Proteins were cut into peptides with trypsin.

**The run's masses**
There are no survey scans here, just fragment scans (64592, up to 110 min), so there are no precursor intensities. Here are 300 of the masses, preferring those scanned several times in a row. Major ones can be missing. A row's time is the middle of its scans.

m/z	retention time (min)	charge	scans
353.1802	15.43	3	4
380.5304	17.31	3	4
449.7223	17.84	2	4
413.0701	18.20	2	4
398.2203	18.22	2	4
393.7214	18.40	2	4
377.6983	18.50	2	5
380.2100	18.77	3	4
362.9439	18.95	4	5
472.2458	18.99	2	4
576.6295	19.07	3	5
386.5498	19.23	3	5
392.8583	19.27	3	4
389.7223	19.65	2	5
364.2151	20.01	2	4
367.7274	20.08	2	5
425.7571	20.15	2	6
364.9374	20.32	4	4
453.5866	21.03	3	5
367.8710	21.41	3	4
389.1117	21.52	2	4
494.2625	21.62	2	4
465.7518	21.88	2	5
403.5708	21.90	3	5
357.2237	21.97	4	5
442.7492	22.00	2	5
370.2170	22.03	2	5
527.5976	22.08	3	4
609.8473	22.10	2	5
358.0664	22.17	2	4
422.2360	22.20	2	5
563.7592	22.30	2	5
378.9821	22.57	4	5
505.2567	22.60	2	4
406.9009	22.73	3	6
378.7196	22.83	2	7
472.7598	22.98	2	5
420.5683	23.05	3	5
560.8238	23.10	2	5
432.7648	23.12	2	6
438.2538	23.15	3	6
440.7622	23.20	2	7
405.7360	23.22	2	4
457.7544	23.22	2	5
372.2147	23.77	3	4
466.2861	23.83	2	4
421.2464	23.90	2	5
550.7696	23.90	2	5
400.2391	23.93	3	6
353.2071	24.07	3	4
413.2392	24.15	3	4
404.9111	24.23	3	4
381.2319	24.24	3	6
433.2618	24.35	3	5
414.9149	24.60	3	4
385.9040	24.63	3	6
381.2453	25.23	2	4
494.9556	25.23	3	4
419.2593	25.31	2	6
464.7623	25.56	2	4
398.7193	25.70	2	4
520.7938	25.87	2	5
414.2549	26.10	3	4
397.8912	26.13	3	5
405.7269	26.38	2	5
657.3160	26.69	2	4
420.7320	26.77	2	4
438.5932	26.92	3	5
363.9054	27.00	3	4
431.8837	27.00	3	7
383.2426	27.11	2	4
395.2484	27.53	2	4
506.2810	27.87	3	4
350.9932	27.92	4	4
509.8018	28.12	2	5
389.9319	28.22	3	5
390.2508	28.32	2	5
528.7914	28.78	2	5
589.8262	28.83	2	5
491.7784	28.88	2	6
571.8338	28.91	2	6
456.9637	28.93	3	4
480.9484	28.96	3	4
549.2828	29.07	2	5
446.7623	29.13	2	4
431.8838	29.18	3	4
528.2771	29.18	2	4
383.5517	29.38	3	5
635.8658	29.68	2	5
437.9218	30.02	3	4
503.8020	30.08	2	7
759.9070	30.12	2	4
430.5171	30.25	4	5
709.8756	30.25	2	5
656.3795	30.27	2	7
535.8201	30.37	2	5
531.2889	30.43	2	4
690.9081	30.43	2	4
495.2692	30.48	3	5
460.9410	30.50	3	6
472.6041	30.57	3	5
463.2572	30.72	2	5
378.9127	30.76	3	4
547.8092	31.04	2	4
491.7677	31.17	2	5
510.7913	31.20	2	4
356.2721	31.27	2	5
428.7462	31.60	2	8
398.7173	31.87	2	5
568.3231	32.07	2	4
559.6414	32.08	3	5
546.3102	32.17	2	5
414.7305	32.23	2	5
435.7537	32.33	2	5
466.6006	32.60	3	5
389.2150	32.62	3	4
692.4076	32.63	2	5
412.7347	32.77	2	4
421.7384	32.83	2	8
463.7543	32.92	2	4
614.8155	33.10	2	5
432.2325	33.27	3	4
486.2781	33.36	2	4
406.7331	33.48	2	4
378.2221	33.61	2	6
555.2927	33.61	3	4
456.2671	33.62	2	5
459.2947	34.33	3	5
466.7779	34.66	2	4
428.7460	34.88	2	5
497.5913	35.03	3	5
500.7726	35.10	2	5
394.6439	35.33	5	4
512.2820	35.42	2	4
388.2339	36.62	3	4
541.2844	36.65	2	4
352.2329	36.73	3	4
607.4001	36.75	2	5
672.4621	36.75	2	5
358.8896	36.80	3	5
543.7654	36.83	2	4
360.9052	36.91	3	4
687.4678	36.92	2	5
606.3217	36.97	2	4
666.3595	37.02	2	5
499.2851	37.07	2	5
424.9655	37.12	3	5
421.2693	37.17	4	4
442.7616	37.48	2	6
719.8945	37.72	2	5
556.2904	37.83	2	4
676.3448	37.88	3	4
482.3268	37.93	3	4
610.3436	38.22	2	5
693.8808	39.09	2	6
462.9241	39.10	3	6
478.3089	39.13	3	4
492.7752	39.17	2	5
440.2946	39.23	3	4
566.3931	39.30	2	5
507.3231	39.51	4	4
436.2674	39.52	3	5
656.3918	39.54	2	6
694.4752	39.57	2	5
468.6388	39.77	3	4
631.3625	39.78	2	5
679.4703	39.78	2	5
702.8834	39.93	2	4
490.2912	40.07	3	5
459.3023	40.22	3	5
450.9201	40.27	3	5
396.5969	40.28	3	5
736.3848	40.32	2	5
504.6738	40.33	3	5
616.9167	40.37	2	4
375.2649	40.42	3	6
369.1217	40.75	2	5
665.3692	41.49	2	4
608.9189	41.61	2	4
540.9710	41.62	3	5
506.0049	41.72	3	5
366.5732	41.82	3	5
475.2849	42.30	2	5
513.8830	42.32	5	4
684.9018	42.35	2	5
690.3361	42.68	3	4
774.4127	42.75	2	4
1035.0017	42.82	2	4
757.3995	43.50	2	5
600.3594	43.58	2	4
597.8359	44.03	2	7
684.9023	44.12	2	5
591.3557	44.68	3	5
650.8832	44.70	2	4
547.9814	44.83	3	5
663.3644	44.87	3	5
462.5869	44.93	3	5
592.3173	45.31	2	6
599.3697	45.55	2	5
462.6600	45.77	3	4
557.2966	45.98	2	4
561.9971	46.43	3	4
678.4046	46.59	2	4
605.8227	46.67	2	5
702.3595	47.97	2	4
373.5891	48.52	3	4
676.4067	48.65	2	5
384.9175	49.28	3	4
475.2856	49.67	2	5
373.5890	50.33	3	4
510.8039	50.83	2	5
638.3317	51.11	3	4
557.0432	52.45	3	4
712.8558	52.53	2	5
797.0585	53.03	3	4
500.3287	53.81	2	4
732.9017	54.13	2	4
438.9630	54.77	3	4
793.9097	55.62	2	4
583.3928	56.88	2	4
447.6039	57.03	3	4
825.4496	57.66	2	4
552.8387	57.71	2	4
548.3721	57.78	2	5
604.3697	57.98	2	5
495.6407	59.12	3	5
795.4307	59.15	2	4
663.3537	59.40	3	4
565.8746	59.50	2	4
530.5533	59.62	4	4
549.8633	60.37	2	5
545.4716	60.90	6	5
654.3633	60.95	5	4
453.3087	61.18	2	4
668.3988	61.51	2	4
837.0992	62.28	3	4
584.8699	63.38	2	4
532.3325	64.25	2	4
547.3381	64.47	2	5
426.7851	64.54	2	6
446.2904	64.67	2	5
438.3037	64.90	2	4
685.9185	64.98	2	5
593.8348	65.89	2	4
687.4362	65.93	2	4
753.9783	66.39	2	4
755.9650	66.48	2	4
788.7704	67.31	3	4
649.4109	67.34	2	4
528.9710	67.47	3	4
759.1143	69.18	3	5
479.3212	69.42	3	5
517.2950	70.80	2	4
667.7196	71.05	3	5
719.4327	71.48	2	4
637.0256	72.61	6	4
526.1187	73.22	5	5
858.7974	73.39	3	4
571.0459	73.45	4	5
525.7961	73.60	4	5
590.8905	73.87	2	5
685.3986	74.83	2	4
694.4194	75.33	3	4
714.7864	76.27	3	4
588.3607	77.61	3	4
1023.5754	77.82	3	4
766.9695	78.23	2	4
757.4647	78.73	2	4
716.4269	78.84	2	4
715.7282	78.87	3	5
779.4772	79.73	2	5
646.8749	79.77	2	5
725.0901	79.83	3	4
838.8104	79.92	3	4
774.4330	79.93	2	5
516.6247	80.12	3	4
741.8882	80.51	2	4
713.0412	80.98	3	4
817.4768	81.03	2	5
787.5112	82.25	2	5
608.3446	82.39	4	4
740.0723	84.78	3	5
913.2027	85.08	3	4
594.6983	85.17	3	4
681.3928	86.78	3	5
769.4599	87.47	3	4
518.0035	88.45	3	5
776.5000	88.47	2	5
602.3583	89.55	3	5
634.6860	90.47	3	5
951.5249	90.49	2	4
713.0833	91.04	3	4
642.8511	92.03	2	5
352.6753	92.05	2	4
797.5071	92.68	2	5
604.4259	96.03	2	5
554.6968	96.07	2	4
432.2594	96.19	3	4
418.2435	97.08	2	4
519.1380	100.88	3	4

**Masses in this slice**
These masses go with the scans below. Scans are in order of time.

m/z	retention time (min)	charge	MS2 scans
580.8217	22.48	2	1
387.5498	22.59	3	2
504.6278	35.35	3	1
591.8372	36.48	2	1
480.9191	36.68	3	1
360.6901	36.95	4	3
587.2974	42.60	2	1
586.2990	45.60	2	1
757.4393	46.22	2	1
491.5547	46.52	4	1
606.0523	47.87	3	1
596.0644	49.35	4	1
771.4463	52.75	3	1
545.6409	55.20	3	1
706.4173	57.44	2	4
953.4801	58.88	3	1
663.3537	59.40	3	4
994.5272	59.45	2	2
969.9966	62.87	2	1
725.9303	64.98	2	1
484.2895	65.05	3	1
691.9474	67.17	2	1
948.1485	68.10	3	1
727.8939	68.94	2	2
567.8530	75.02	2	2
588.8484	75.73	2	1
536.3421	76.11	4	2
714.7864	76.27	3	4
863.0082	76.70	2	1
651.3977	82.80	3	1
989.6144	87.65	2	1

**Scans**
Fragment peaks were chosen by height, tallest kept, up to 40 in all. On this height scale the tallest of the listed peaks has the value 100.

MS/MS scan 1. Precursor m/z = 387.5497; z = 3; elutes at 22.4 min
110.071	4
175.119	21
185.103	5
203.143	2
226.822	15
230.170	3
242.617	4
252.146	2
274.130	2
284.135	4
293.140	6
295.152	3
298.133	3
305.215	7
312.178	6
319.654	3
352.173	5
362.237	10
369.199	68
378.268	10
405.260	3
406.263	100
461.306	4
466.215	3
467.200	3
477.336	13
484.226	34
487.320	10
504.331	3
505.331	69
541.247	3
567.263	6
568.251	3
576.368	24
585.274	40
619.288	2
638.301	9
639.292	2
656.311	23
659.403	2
Annotation:
* 406.263 = b(1)
* 505.331 = b(2)
* 369.199 = y(3)
* 585.274 = y(5)
* 484.226 = y(4)
* 576.368 = b(3)
* 656.311 = y(6)
* 175.119 = y(1)
* 477.336 = a(2)
* 378.268 = a(1)
* 487.320 = b(2)-H2O
* 638.301 = y(6)-H2O
* 305.215 = intact tag
* 312.178 = y(2)
* 293.140 = y(5)²⁺
* 567.263 = y(5)-H2O
* 352.173 = y(3)-NH3
* 185.103 = y(3)²⁺
* 110.071 = immonium H
* 284.135 = y(5)-H2O²⁺
* 242.617 = y(4)²⁺
* 319.654 = y(6)-H2O²⁺
* 466.215 = y(4)-H2O
* 467.200 = y(4)-NH3
* 568.251 = y(5)-NH3
* 295.152 = y(2)-NH3
* 659.403 = b(4)-H2O
Hits:
  [TMTpro]-TVATDGHR | 99%

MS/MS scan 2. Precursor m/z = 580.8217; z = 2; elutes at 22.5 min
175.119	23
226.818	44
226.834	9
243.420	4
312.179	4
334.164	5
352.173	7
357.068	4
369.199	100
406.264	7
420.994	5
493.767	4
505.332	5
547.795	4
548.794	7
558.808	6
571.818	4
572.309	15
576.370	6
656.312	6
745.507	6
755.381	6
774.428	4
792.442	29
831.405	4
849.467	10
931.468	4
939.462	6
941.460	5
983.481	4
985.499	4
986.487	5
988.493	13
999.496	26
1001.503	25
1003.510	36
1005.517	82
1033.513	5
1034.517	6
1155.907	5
Same neutral mass as scan 1, at another charge and at about the same time. Recurring here: scan 1's b(1), b(2), b(3), y(1), y(2), y(3) and y(6).
Annotation:
* 369.199 = y(3)
* 792.442 = b(5)
* 175.119 = y(1)
* 572.309 = precursor-NH3²⁺
* 849.467 = b(6)
* 406.264 = b(1)
* 352.173 = y(3)-NH3
* 576.370 = b(3)
* 755.381 = y(7)
* 656.312 = y(6)
* 505.332 = b(2)
* 312.179 = y(2)
* 774.428 = b(5)-H2O
* 493.767 = b(7)²⁺
* 571.818 = precursor-H2O²⁺
Hits:
  [TMTpro]-TVATDGHR | 99%

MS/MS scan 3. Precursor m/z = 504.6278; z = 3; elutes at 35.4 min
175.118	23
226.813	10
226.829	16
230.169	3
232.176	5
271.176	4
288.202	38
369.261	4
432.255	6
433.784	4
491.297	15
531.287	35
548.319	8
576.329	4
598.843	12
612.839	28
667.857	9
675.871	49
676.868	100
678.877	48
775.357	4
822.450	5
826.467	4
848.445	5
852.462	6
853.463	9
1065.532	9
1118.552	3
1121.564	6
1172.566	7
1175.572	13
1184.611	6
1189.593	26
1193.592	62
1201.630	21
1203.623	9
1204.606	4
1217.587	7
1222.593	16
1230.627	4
Annotation:
* 288.202 = y(2)
* 531.287 = y(4)
* 612.839 = b(5)²⁺
* 175.118 = y(1)
* 491.297 = b(3)²⁺
* 548.319 = b(4)²⁺
* 433.784 = b(2)²⁺
* 271.176 = y(2)-NH3
* 369.261 = b(1)²⁺
* 775.357 = y(6)
Hits:
  [TMTpro]-K[TMTpro]EDNELR | 99%

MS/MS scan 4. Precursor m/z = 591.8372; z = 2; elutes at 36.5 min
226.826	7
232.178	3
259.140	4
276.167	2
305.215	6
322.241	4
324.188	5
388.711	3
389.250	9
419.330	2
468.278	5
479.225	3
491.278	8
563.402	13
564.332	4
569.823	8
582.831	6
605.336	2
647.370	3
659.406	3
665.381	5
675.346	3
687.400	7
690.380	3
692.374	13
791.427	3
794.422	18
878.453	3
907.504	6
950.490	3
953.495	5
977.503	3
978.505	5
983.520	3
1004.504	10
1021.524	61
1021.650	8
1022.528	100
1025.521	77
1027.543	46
Annotation:
* 794.422 = b(5)
* 389.250 = y(3)
* 907.504 = b(6)
* 582.831 = precursor-H2O²⁺
* 305.215 = intact tag
* 665.381 = b(4)
* 564.332 = b(3)
* 259.140 = y(2)-NH3
* 791.427 = y(7)
* 647.370 = b(4)-H2O
* 690.380 = y(6)
* 276.167 = y(2)
Hits:
  [TMTpro]-STATELTR | 90%

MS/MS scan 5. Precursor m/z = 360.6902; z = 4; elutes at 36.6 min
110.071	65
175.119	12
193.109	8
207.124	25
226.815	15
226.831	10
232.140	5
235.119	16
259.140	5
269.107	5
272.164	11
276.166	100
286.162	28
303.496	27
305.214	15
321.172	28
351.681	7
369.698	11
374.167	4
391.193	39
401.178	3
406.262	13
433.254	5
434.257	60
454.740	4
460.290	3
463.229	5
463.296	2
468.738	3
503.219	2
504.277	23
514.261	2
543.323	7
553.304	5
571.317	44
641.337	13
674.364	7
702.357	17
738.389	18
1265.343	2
Annotation:
* 276.166 = y(2)
* 110.071 = immonium H
* 434.257 = b(1)
* 571.317 = b(2)
* 391.193 = y(3)
* 321.172 = y(5)²⁺
* 286.162 = b(2)²⁺
* 207.124 = internal PH-CO
* 504.277 = y(4)
* 738.389 = y(6)
* 702.357 = b(3)
* 235.119 = internal PH
* 305.214 = intact tag
* 406.262 = a(1)
* 641.337 = y(5)
* 175.119 = y(1)
* 369.698 = y(6)²⁺
* 351.681 = b(3)²⁺
* 674.364 = a(3)
* 543.323 = a(2)
* 269.107 = internal HM
* 553.304 = b(2)-H2O
* 259.140 = y(2)-NH3
* 463.229 = internal PHID
* 374.167 = y(3)-NH3
* 468.738 = b(5)²⁺
* 503.219 = internal HMPH
Hits:
  [TMTpro]-EHMPHIDTR | 99%

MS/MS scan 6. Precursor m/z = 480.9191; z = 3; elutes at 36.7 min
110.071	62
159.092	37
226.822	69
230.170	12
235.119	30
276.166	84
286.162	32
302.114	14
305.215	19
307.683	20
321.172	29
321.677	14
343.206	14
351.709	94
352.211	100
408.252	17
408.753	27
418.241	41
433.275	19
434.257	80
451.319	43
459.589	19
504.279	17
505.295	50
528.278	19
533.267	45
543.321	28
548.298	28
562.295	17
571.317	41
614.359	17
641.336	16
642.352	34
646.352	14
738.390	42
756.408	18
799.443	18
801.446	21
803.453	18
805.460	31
Annotation:
* 276.166 = y(2)
* 434.257 = b(1)
* 110.071 = immonium H
* 738.390 = y(6)
* 571.317 = b(2)
* 286.162 = b(2)²⁺
* 321.172 = y(5)²⁺
* 543.321 = a(2)
* 305.215 = intact tag
* 504.279 = y(4)
* 641.336 = y(5)
Hits:
  [TMTpro]-EHMPHIDTR isolated at M+1 | 99%

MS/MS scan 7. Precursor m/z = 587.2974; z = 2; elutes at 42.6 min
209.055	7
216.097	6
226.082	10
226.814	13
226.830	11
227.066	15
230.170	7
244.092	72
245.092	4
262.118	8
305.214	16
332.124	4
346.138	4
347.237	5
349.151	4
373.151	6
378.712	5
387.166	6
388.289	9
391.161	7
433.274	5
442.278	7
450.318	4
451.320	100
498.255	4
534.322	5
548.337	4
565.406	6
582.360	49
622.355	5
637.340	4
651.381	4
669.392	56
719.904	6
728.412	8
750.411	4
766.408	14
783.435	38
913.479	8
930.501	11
Annotation:
* 451.320 = y(1)
* 244.092 = b(2)
* 669.392 = y(3)
* 582.360 = y(2)
* 783.435 = y(4)
* 305.214 = intact tag
* 227.066 = b(2)-NH3
* 766.408 = y(4)-NH3
* 930.501 = y(5)
* 226.082 = b(2)-H2O
* 262.118 = internal FN
* 913.479 = y(5)-NH3
* 391.161 = b(3)
* 216.097 = a(2)
* 373.151 = b(3)-H2O
* 349.151 = internal FNS
* 651.381 = y(3)-H2O
Hits:
  DQFNSMK[TMTpro] | 99%

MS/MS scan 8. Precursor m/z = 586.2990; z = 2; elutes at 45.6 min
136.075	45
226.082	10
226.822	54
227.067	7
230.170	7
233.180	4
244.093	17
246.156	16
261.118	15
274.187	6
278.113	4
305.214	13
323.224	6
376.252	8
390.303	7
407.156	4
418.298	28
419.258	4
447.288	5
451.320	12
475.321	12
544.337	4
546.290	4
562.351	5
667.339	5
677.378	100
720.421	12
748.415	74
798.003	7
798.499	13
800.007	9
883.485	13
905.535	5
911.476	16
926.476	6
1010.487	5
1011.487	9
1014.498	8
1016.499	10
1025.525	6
Annotation:
* 677.378 = b(4)
* 748.415 = b(5)
* 136.075 = immonium Y
* 418.298 = b(1)
* 244.093 = y(2)-NH3
* 911.476 = b(6)
* 261.118 = y(2)
* 305.214 = intact tag
* 883.485 = a(6)
* 475.321 = b(2)
* 720.421 = a(5)
* 390.303 = a(1)
* 1025.525 = b(7)
* 562.351 = b(3)
* 407.156 = y(3)-NH3
* 278.113 = internal YN
* 544.337 = b(3)-H2O
Hits:
  [TMTpro]-IGSDAYNQ | 99%

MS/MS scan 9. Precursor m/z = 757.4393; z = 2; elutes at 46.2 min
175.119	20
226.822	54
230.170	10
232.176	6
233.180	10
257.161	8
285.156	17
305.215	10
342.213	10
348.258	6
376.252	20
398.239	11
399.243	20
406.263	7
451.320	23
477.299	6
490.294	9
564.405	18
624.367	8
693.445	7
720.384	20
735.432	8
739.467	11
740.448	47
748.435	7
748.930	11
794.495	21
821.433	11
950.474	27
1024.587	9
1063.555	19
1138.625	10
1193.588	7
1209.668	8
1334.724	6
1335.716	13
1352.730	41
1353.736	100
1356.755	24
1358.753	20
Annotation:
* 950.474 = b(6)
* 451.320 = y(1)
* 794.495 = y(4)
* 376.252 = b(1)
* 720.384 = b(4)
* 1063.555 = b(7)
* 564.405 = y(2)
* 821.433 = b(5)
* 748.930 = precursor-NH3²⁺
* 1138.625 = y(7)
* 305.215 = intact tag
* 490.294 = b(2)
* 1024.587 = y(6)
* 693.445 = y(3)
* 748.435 = precursor-H2O²⁺
* 348.258 = a(1)
Hits:
  [TMTpro]-ANTETELK[TMTpro] | 99%

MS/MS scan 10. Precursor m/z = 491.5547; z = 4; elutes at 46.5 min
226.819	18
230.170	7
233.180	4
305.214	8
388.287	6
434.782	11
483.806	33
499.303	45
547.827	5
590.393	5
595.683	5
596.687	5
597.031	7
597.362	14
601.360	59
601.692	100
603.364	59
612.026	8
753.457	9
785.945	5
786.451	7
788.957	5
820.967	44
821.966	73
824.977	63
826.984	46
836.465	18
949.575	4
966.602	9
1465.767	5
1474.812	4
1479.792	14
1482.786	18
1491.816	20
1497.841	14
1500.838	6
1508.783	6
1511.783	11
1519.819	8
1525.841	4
Annotation:
* 499.303 = b(3)²⁺
* 483.806 = y(5)²⁺
* 597.362 = b(5)²⁺
* 434.782 = b(2)²⁺
* 753.457 = y(3)-NH3
* 966.602 = y(5)
* 305.214 = intact tag
* 597.031 = b(7)³⁺
* 547.827 = b(4)²⁺
* 590.393 = y(2)-NH3
* 949.575 = y(5)-NH3
Hits:
  [TMTpro]-MK[TMTpro]EPVYK[TMTpro]R | 99%

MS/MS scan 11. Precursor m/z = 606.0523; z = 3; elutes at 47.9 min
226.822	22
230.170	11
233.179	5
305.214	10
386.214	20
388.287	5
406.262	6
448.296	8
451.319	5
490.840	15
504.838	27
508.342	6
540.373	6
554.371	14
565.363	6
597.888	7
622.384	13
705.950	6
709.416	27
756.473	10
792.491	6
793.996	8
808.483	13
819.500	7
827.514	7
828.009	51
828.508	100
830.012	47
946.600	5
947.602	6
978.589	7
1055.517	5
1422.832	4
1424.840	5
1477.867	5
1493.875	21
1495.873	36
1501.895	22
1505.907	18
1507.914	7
Annotation:
* 709.416 = y(5)
* 504.838 = b(4)²⁺
* 554.371 = b(5)²⁺
* 622.384 = y(4)
* 808.483 = y(6)
* 305.214 = intact tag
* 448.296 = b(3)²⁺
* 978.589 = y(8)
* 597.888 = b(6)²⁺
* 406.262 = b(1)
* 565.363 = y(3)
* 508.342 = y(2)
* 705.950 = y(9)²⁺
* 451.319 = y(1)
Hits:
  [TMTpro]-TK[TMTpro]GLVSGGGK[TMTpro] | 99%

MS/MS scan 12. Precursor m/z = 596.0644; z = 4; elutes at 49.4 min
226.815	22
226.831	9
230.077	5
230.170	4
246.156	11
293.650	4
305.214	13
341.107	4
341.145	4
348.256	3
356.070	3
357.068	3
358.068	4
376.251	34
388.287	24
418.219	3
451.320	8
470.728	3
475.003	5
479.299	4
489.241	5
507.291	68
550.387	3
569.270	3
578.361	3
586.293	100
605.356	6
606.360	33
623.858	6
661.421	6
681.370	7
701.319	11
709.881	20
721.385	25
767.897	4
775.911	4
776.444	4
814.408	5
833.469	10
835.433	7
Annotation:
* 586.293 = y(5)
* 507.291 = b(2)
* 376.251 = b(1)
* 606.360 = b(3)
* 721.385 = b(4)
* 709.881 = y(10)²⁺
* 305.214 = intact tag
* 246.156 = y(2)
* 701.319 = y(6)
* 681.370 = y(9)²⁺
* 835.433 = b(5)
* 661.421 = internal DK[TMTpro]I
* 605.356 = internal GDK[TMTpro]
* 623.858 = y(8)²⁺
* 814.408 = y(7)
* 230.077 = internal DN
* 489.241 = y(4)
* 293.650 = y(5)²⁺
* 341.145 = internal PNE
* 775.911 = b(9)-NH3²⁺
* 776.444 = internal DK[TMTpro]ID
* 479.299 = a(2)
* 578.361 = a(3)
* 348.256 = a(1)
* 569.270 = y(5)-NH3
Hits:
  [TMTpro]-AMVDNQGDK[TMTpro]IDPNEAR | 99%

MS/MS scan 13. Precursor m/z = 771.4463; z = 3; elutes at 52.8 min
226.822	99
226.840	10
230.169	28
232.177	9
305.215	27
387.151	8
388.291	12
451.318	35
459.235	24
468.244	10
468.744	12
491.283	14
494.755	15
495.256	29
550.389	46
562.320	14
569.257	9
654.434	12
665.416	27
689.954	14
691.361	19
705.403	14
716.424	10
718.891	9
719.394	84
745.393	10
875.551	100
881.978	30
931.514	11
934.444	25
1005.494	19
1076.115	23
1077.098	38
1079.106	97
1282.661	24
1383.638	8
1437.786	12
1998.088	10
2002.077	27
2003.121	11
Annotation:
* 875.551 = y(5)
* 719.394 = b(8)²⁺
* 550.389 = y(2)
* 451.318 = y(1)
* 881.978 = b(11)²⁺
* 305.215 = intact tag
* 665.416 = y(3)
* 934.444 = b(6)
* 691.361 = b(4)
* 1005.494 = b(7)
* 491.283 = b(2)
* 689.954 = y(7)²⁺
* 562.320 = b(3)
* 654.434 = y(6)²⁺
* 1437.786 = b(8)
* 931.514 = b(12)²⁺
Hits:
  [TMTpro]-GEAENEAK[TMTpro]PIDVK[TMTpro] | 99%

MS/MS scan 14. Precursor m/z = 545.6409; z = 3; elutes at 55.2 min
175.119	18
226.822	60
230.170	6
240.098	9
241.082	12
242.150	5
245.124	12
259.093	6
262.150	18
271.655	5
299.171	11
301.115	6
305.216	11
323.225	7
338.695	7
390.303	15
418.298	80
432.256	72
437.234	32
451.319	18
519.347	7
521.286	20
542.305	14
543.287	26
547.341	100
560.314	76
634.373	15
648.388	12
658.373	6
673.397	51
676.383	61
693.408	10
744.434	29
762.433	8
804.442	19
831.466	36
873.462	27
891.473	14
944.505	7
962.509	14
Annotation:
* 547.341 = b(2)
* 418.298 = b(1)
* 560.314 = y(5)
* 432.256 = y(4)
* 676.383 = b(3)
* 673.397 = y(6)
* 831.466 = y(8)
* 744.434 = y(7)
* 873.462 = b(5)-H2O
* 543.287 = y(5)-NH3
* 804.442 = b(4)
* 175.119 = y(1)
* 262.150 = y(2)
* 390.303 = a(1)
* 542.305 = y(5)-H2O
* 891.473 = b(5)
* 962.509 = b(6)
* 245.124 = y(2)-NH3
* 241.082 = internal EE-H2O
* 648.388 = a(3)
* 299.171 = internal IQG
* 305.216 = intact tag
* 944.505 = b(6)-H2O
* 519.347 = a(2)
* 259.093 = internal EE
* 658.373 = b(3)-H2O
* 242.150 = internal IQ
* 271.655 = y(5)-H2O²⁺
Hits:
  [TMTpro]-IEEQSAIQGISR | 99%

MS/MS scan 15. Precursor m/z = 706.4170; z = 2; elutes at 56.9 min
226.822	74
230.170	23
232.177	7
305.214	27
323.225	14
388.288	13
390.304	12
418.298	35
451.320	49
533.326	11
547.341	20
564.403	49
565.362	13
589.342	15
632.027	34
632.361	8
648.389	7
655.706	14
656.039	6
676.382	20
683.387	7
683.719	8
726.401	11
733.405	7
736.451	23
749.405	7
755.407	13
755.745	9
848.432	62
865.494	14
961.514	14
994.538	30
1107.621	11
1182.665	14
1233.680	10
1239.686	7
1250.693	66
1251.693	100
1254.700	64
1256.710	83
Annotation:
* 848.432 = b(5)
* 564.403 = y(2)
* 451.320 = y(1)
* 418.298 = b(1)
* 994.538 = y(6)
* 305.214 = intact tag
* 736.451 = y(4)
* 547.341 = b(2)
* 676.382 = b(3)
* 865.494 = y(5)
* 961.514 = b(6)
* 390.304 = a(1)
* 648.389 = a(3)
* 733.405 = b(4)
Hits:
  [TMTpro]-LEEGDLK[TMTpro] | 90%

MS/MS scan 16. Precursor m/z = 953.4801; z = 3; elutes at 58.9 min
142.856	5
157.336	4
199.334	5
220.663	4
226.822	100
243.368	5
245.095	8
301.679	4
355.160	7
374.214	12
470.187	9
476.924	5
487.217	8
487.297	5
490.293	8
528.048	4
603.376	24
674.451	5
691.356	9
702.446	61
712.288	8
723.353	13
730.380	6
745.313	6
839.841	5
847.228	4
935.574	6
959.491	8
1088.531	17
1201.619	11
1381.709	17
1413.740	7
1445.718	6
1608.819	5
Annotation:
* 702.446 = b(4)
* 603.376 = b(3)
* 1088.531 = y(9)
* 1381.709 = y(12)-CH4SO
* 723.353 = y(12)²⁺
* 374.214 = y(3)
* 1201.619 = y(10)
* 470.187 = internal PAGED
* 691.356 = y(12)-CH4SO²⁺
* 245.095 = internal PM[Oxidation]
* 490.293 = b(2)
* 959.491 = y(8)
* 355.160 = internal PAGE
* 1413.740 = b(11)
* 1445.718 = y(12)
* 730.380 = y(6)
* 674.451 = a(4)
* 487.297 = y(4)
Hits:
  [TMTpro]-ANLVPAGEDQNPM[Oxidation]IEQTNEIAQR | 90%

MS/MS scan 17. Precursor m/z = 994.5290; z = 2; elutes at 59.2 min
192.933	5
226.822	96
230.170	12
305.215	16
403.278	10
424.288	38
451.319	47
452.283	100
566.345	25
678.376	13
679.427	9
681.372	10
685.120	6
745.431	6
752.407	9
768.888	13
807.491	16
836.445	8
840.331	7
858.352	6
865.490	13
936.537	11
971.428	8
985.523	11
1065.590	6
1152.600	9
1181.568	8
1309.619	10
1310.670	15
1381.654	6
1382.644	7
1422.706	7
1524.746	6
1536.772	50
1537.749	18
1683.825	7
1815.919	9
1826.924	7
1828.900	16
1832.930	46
Annotation:
* 452.283 = b(1)
* 1536.772 = y(11)
* 451.319 = y(1)
* 424.288 = a(1)
* 566.345 = y(2)
* 1537.749 = b(11)
* 807.491 = y(4)
* 305.215 = intact tag
* 1310.670 = y(9)
* 678.376 = b(3)
* 768.888 = y(11)²⁺
* 936.537 = y(5)
* 985.523 = precursor-H2O²⁺
* 1309.619 = b(9)
* 1152.600 = y(7)
* 679.427 = y(3)
* 836.445 = b(5)
* 1181.568 = b(8)
* 1422.706 = b(10)
Hits:
  [TMTpro]-FPEGTSEEQIDK[TMTpro] | 99%

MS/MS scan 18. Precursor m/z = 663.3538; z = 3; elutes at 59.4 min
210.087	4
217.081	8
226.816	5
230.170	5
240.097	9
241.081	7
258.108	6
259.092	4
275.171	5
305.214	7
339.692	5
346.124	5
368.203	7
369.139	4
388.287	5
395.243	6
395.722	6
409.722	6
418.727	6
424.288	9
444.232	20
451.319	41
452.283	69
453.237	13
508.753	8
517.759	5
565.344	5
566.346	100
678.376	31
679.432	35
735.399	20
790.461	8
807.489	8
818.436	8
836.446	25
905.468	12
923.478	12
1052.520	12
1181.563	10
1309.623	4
The same neutral mass as scan 17, in a different charge state and at about the same time. The peaks in common include scan 17's b(3), b(5), b(8), b(9), y(1), y(2), y(3) and y(4).
Annotation:
* 566.346 = y(2)
* 452.283 = b(1)
* 451.319 = y(1)
* 679.432 = y(3)
* 678.376 = b(3)
* 836.446 = b(5)
* 735.399 = b(4)
* 905.468 = b(6)-H2O
* 1052.520 = b(7)
* 923.478 = b(6)
* 1181.563 = b(8)
* 240.097 = internal EQ-H2O
* 424.288 = a(1)
* 217.081 = internal SE
* 790.461 = y(4)-NH3
* 807.489 = y(4)
* 818.436 = b(5)-H2O
* 241.081 = internal EE-H2O
* 305.214 = intact tag
* 395.243 = y(4)-H2O²⁺
* 258.108 = internal EQ
* 346.124 = internal SEE
* 259.092 = internal EE
* 1309.623 = b(9)
Hits:
  [TMTpro]-FPEGTSEEQIDK[TMTpro] | 99%

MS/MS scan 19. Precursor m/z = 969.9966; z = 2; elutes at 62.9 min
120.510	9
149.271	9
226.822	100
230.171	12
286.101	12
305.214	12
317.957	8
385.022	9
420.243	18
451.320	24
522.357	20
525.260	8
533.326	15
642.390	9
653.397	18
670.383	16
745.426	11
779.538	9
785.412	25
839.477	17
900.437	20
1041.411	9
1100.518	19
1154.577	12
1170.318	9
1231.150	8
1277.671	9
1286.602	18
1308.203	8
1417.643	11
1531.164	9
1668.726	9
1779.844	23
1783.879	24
Annotation:
* 785.412 = b(4)
* 451.320 = y(1)
* 900.437 = b(5)
* 522.357 = y(2)
* 1100.518 = b(7)
* 1286.602 = b(8)
* 420.243 = b(1)
* 653.397 = y(3)
* 839.477 = y(4)
* 670.383 = b(3)
* 533.326 = b(2)
* 1154.577 = y(7)
* 305.214 = intact tag
* 1417.643 = b(9)
* 642.390 = a(3)
Hits:
  [TMTpro]-DLHDDAEWMAK[TMTpro] | 99%

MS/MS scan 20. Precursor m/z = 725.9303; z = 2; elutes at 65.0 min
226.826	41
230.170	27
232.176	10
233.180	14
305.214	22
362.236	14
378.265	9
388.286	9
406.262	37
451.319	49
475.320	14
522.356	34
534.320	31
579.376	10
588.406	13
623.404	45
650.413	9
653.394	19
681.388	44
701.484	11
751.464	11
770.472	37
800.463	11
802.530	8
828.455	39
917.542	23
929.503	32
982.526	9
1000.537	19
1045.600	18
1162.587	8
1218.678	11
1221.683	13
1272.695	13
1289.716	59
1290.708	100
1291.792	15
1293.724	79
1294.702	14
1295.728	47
Annotation:
* 451.319 = y(1)
* 623.404 = y(3)
* 681.388 = b(3)
* 828.455 = b(4)
* 770.472 = y(4)
* 406.262 = b(1)
* 522.356 = y(2)
* 929.503 = b(5)
* 534.320 = b(2)
* 917.542 = y(5)
* 305.214 = intact tag
* 653.394 = a(3)
* 1000.537 = b(6)
* 1045.600 = y(6)
* 800.463 = a(4)
* 378.265 = a(1)
* 982.526 = b(6)-H2O
Hits:
  [TMTpro]-TQFFTAK[TMTpro] | 99%
Likely also present: [TMTpro]-GIILTAQK[TMTpro]/2 at m/z 726.47, with b(2) 475.320, y(2) 579.376, b(3) 588.406, y(3) 650.413, b(4) 701.484, y(4) 751.464, b(5) 802.530

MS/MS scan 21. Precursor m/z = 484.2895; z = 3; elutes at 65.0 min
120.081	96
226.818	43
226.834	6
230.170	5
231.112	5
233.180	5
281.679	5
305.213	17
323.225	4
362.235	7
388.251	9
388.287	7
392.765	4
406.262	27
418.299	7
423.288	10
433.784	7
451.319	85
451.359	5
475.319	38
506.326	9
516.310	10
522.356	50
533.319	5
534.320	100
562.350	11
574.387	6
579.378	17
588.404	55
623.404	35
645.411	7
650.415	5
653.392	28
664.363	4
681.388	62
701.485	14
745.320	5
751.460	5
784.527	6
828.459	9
The same neutral mass as scan 20, at another charge and at about the same time. The peaks in common include scan 20's b(1), b(2), b(3), b(4), y(1), y(2) and y(3).
Annotation:
* 534.320 = b(2)
* 120.081 = immonium F
* 451.319 = y(1)
* 681.388 = b(3)
* 522.356 = y(2)
* 623.404 = y(3)
* 653.392 = a(3)
* 406.262 = b(1)
* 305.213 = intact tag
* 516.310 = b(2)-H2O
* 506.326 = a(2)
* 828.459 = b(4)
* 664.363 = b(3)-NH3
Hits:
  [TMTpro]-TQFFTAK[TMTpro] | 99%
Likely also present: [TMTpro]-GIILTAQK[TMTpro]/3 at m/z 484.65, with b(2) 475.319, y(2) 579.378, b(3) 588.404, y(3) 650.415, b(4) 701.485, y(4) 751.460

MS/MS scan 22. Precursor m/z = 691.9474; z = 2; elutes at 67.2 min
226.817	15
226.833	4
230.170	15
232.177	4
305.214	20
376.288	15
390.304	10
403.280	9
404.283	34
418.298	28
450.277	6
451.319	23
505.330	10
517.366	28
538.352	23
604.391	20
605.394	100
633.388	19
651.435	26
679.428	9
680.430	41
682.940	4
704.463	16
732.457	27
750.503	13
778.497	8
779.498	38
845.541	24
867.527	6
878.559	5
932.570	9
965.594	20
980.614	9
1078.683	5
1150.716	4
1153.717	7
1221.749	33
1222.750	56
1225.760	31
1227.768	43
Annotation:
* 605.394 = a(3)
* 418.298 = b(1)
* 732.457 = b(4)
* 651.435 = y(3)
* 845.541 = b(5)
* 538.352 = y(2)
* 451.319 = y(1)
* 965.594 = y(6)
* 305.214 = intact tag
* 633.388 = b(3)
* 704.463 = a(4)
* 750.503 = y(4)
* 505.330 = b(2)
* 390.304 = a(1)
* 932.570 = b(6)
* 878.559 = y(5)
* 682.940 = precursor-H2O²⁺
Hits:
  [TMTpro]-LSQVLSK[TMTpro] | 95%

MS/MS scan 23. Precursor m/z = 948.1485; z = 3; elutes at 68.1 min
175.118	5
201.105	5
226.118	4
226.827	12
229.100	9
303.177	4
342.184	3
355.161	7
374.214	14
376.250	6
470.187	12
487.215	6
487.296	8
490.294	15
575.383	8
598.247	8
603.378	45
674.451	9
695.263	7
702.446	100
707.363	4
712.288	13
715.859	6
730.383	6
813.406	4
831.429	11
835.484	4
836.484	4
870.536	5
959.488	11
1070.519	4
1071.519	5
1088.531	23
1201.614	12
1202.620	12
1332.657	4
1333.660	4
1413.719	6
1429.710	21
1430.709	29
Relative to scan 16, this peptide measures about 15.99 Da lighter. The peaks in common include scan 16's b(4), b(11), y(3), y(4), y(6), y(8), y(9) and y(10). Shifted by that mass: that scan's y(12) to 1429.710.
Annotation:
* 702.446 = b(4)
* 603.378 = b(3)
* 1430.709 = y(12) isotope
* 1088.531 = y(9)
* 1429.710 = y(12)
* 490.294 = b(2)
* 374.214 = y(3)
* 1202.620 = y(10) isotope
* 1201.614 = y(10)
* 470.187 = internal PAGED
* 959.488 = y(8)
* 831.429 = y(7)
* 674.451 = a(4)
* 229.100 = internal PM
* 598.247 = internal PAGEDQ
* 575.383 = a(3)
* 487.296 = y(4)
* 355.161 = internal PAGE
* 1413.719 = b(11)
* 730.383 = y(6)
* 376.250 = b(1)
* 870.536 = b(6)
* 175.118 = y(1)
* 201.105 = internal PM-CO
* 1333.660 = y(11) isotope
* 303.177 = y(2)
* 1070.519 = y(9)-H2O
* 1332.657 = y(11)
* 226.118 = internal PAG
* 342.184 = internal PMI
Hits:
  [TMTpro]-ANLVPAGEDQNPMIEQTNEIAQR | 99%

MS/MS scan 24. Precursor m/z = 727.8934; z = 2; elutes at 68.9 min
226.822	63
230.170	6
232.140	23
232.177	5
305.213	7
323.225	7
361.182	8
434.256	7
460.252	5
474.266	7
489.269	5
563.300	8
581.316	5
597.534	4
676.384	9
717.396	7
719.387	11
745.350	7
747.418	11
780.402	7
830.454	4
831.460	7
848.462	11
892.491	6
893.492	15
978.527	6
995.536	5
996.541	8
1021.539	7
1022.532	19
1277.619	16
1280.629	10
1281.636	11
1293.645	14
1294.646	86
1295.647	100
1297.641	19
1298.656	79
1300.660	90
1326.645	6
Annotation:
* 232.140 = y(2)
* 747.418 = b(4)
* 848.462 = b(5)
* 719.387 = precursor-NH3²⁺
* 676.384 = b(3)
* 361.182 = y(3)
* 563.300 = b(2)
* 434.256 = b(1)
* 1021.539 = y(9)
* 305.213 = intact tag
* 892.491 = y(8)
* 460.252 = y(4)
* 995.536 = b(6)
* 830.454 = b(5)-H2O
Hits:
  [TMTpro]-EELATFVEGR | 99%

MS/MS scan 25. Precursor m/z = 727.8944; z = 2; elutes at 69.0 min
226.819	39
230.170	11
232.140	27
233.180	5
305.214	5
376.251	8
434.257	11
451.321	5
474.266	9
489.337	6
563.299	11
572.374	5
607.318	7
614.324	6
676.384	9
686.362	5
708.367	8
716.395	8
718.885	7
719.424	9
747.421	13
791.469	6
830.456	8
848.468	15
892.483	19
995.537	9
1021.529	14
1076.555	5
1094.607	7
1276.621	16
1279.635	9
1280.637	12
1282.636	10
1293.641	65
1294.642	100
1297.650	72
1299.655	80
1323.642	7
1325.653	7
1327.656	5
Same precursor as scan 24 and at about the same time. Recurring here: that scan's b(2), b(3), b(4), b(5), b(6), y(2), y(8) and y(9).
Annotation:
* 232.140 = y(2)
* 892.483 = y(8)
* 848.468 = b(5)
* 1021.529 = y(9)
* 747.421 = b(4)
* 563.299 = b(2)
* 434.257 = b(1)
* 995.537 = b(6)
* 676.384 = b(3)
* 719.424 = a(4)
* 830.456 = b(5)-H2O
* 708.367 = y(6)
* 1094.607 = b(7)
* 607.318 = y(5)
* 718.885 = precursor-H2O²⁺
* 305.214 = intact tag
Hits:
  [TMTpro]-EELATFVEGR | 99%

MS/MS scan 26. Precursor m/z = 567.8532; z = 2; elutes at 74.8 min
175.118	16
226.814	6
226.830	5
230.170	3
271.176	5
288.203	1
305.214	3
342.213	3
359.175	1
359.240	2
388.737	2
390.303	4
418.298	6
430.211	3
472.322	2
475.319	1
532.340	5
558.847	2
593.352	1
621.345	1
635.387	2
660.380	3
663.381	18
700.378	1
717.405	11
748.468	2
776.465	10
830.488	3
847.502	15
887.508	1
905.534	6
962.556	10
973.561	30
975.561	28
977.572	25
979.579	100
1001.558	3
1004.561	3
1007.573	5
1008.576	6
Annotation:
* 663.381 = b(4)
* 175.118 = y(1)
* 847.502 = b(6)
* 717.405 = y(7)
* 776.465 = b(5)
* 418.298 = b(1)
* 532.340 = b(3)
* 271.176 = y(2)-NH3
* 390.303 = a(1)
* 342.213 = y(3)-NH3
* 305.214 = intact tag
* 660.380 = y(6)
* 635.387 = a(4)
* 558.847 = precursor-H2O²⁺
* 472.322 = y(4)
* 359.240 = y(3)
* 748.468 = a(5)
* 475.319 = b(2)
* 700.378 = y(7)-NH3
* 359.175 = internal GGML
* 288.203 = y(2)
Hits:
  [TMTpro]-IGGMLALR | 99%

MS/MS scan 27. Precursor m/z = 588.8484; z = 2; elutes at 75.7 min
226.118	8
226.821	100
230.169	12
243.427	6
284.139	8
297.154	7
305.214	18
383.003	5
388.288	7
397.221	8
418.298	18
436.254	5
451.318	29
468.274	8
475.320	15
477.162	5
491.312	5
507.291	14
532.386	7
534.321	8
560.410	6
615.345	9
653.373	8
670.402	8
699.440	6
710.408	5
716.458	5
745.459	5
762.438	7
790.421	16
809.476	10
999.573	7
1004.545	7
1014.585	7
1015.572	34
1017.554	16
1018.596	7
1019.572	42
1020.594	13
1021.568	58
Annotation:
* 305.214 = intact tag
* 790.421 = b(4)
* 507.291 = b(2)
* 670.402 = y(5)
* 653.373 = y(5)-NH3
* 436.254 = b(1)
Hits:
  [TMTpro]-MAPWLVR | 50%

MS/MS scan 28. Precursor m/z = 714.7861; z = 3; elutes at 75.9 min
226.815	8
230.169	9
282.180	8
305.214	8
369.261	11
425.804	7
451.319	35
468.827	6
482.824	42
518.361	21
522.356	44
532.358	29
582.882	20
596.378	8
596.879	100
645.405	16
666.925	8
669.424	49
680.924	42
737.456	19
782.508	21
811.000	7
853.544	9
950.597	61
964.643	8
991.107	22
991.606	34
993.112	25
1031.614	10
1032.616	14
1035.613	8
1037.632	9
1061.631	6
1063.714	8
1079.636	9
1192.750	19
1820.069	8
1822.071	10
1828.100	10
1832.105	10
Annotation:
* 596.879 = b(5)²⁺
* 950.597 = y(6)
* 669.424 = y(3)
* 522.356 = y(2)
* 482.824 = b(3)²⁺
* 680.924 = b(7)²⁺
* 451.319 = y(1)
* 532.358 = b(4)²⁺
* 782.508 = y(4)
* 1192.750 = b(5)
* 645.405 = b(6)²⁺
* 369.261 = b(1)²⁺
* 853.544 = y(5)
* 1079.636 = y(7)
* 305.214 = intact tag
* 1063.714 = b(4)
* 964.643 = b(3)
* 282.180 = internal PAL
* 425.804 = b(2)²⁺
* 811.000 = b(9)²⁺
* 1061.631 = y(7)-H2O
Hits:
  [TMTpro]-K[TMTpro]LNVEPALFAK[TMTpro] | 99%

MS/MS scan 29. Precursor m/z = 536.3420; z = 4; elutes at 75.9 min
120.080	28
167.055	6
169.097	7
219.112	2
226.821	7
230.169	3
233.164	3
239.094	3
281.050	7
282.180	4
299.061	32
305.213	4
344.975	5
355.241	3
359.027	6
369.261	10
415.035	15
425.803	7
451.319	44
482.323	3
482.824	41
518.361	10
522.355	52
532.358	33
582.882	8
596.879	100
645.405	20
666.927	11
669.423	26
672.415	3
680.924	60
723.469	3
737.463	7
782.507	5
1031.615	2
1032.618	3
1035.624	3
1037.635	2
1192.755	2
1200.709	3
The same neutral mass as scan 28, at another charge and at about the same time. Shared peaks include scan 28's b(5), b(5)²⁺, b(6)²⁺, b(7)²⁺, y(1), y(2), y(3) and y(4).
Annotation:
* 596.879 = b(5)²⁺
* 680.924 = b(7)²⁺
* 522.355 = y(2)
* 451.319 = y(1)
* 482.824 = b(3)²⁺
* 532.358 = b(4)²⁺
* 120.080 = immonium F
* 669.423 = y(3)
* 645.405 = b(6)²⁺
* 369.261 = b(1)²⁺
* 425.803 = b(2)²⁺
* 169.097 = internal PA
* 737.463 = b(8)²⁺
* 782.507 = y(4)
* 282.180 = internal PAL
* 305.213 = intact tag
* 672.415 = b(7)-NH3²⁺
* 219.112 = internal FA
* 1192.755 = b(5)
Hits:
  [TMTpro]-K[TMTpro]LNVEPALFAK[TMTpro] | 99%

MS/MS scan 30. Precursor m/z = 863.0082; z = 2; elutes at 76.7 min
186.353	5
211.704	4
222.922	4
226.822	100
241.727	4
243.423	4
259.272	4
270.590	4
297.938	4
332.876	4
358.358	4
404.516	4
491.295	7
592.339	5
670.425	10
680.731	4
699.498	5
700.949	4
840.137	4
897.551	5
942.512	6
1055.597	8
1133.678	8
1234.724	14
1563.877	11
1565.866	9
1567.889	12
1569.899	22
Annotation:
* 1234.724 = y(11)
* 670.425 = y(6)
* 1133.678 = y(10)
* 1055.597 = b(6)
* 491.295 = b(1)
* 942.512 = b(5)
* 897.551 = y(8)
* 592.339 = b(2)
Hits:
  [TMTpro]-WTHVNIPLVVSR | 90%

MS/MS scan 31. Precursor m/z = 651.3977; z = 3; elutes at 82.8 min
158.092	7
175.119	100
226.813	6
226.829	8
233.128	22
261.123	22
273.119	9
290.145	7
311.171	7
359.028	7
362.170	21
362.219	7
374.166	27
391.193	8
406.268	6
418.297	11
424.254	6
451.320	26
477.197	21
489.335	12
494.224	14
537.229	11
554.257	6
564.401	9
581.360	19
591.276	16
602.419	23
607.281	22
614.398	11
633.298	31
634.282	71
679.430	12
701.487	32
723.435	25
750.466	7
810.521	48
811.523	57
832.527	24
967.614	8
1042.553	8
Annotation:
* 701.487 = b(4)
* 451.320 = y(1)
* 832.527 = b(5)
* 602.419 = b(3)
* 679.430 = y(3)
* 489.335 = b(2)
* 564.401 = y(2)
* 750.466 = y(4)
Hits:
  [TMTpro]-ALIVMPTATADIK[TMTpro] | 98%

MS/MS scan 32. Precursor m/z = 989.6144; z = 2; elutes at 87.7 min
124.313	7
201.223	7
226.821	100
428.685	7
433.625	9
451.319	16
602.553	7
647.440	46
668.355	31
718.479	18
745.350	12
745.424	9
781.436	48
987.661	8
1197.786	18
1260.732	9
Annotation:
* 781.436 = b(4)
* 647.440 = y(3)
* 668.355 = b(3)
* 1197.786 = y(9)
* 718.479 = y(4)
* 451.319 = y(1)
* 1260.732 = b(9)
* 987.661 = y(7)
Hits:
  [TMTpro]-EYALPIGLVAPVK[TMTpro] | 99%

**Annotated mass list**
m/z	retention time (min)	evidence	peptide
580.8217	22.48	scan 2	[TMTpro]-TVATDGHR
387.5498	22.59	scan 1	[TMTpro]-TVATDGHR
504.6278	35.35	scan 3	[TMTpro]-K[TMTpro]EDNELR
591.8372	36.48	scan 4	[TMTpro]-STATELTR
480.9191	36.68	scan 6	[TMTpro]-EHMPHIDTR isolated at M+1
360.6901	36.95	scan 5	[TMTpro]-EHMPHIDTR
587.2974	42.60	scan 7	DQFNSMK[TMTpro]
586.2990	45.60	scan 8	[TMTpro]-IGSDAYNQ
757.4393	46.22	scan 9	[TMTpro]-ANTETELK[TMTpro]
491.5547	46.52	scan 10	[TMTpro]-MK[TMTpro]EPVYK[TMTpro]R
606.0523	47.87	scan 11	[TMTpro]-TK[TMTpro]GLVSGGGK[TMTpro]
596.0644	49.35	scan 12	[TMTpro]-AMVDNQGDK[TMTpro]IDPNEAR
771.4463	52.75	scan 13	[TMTpro]-GEAENEAK[TMTpro]PIDVK[TMTpro]
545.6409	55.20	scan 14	[TMTpro]-IEEQSAIQGISR
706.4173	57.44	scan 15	[TMTpro]-LEEGDLK[TMTpro]
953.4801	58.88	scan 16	[TMTpro]-ANLVPAGEDQNPM[Oxidation]IEQTNEIAQR
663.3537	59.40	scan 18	[TMTpro]-FPEGTSEEQIDK[TMTpro]
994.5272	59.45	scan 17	[TMTpro]-FPEGTSEEQIDK[TMTpro]
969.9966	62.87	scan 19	[TMTpro]-DLHDDAEWMAK[TMTpro]
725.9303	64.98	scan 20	[TMTpro]-TQFFTAK[TMTpro]
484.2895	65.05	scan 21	[TMTpro]-TQFFTAK[TMTpro]
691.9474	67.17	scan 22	[TMTpro]-LSQVLSK[TMTpro]
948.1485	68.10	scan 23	[TMTpro]-ANLVPAGEDQNPMIEQTNEIAQR
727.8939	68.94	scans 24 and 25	[TMTpro]-EELATFVEGR
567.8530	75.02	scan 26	[TMTpro]-IGGMLALR
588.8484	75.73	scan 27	[TMTpro]-MAPWLVR (uncertain)
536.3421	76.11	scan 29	[TMTpro]-K[TMTpro]LNVEPALFAK[TMTpro]
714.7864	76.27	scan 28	[TMTpro]-K[TMTpro]LNVEPALFAK[TMTpro]
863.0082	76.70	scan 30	[TMTpro]-WTHVNIPLVVSR
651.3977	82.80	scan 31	[TMTpro]-ALIVMPTATADIK[TMTpro]
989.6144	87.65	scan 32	[TMTpro]-EYALPIGLVAPVK[TMTpro]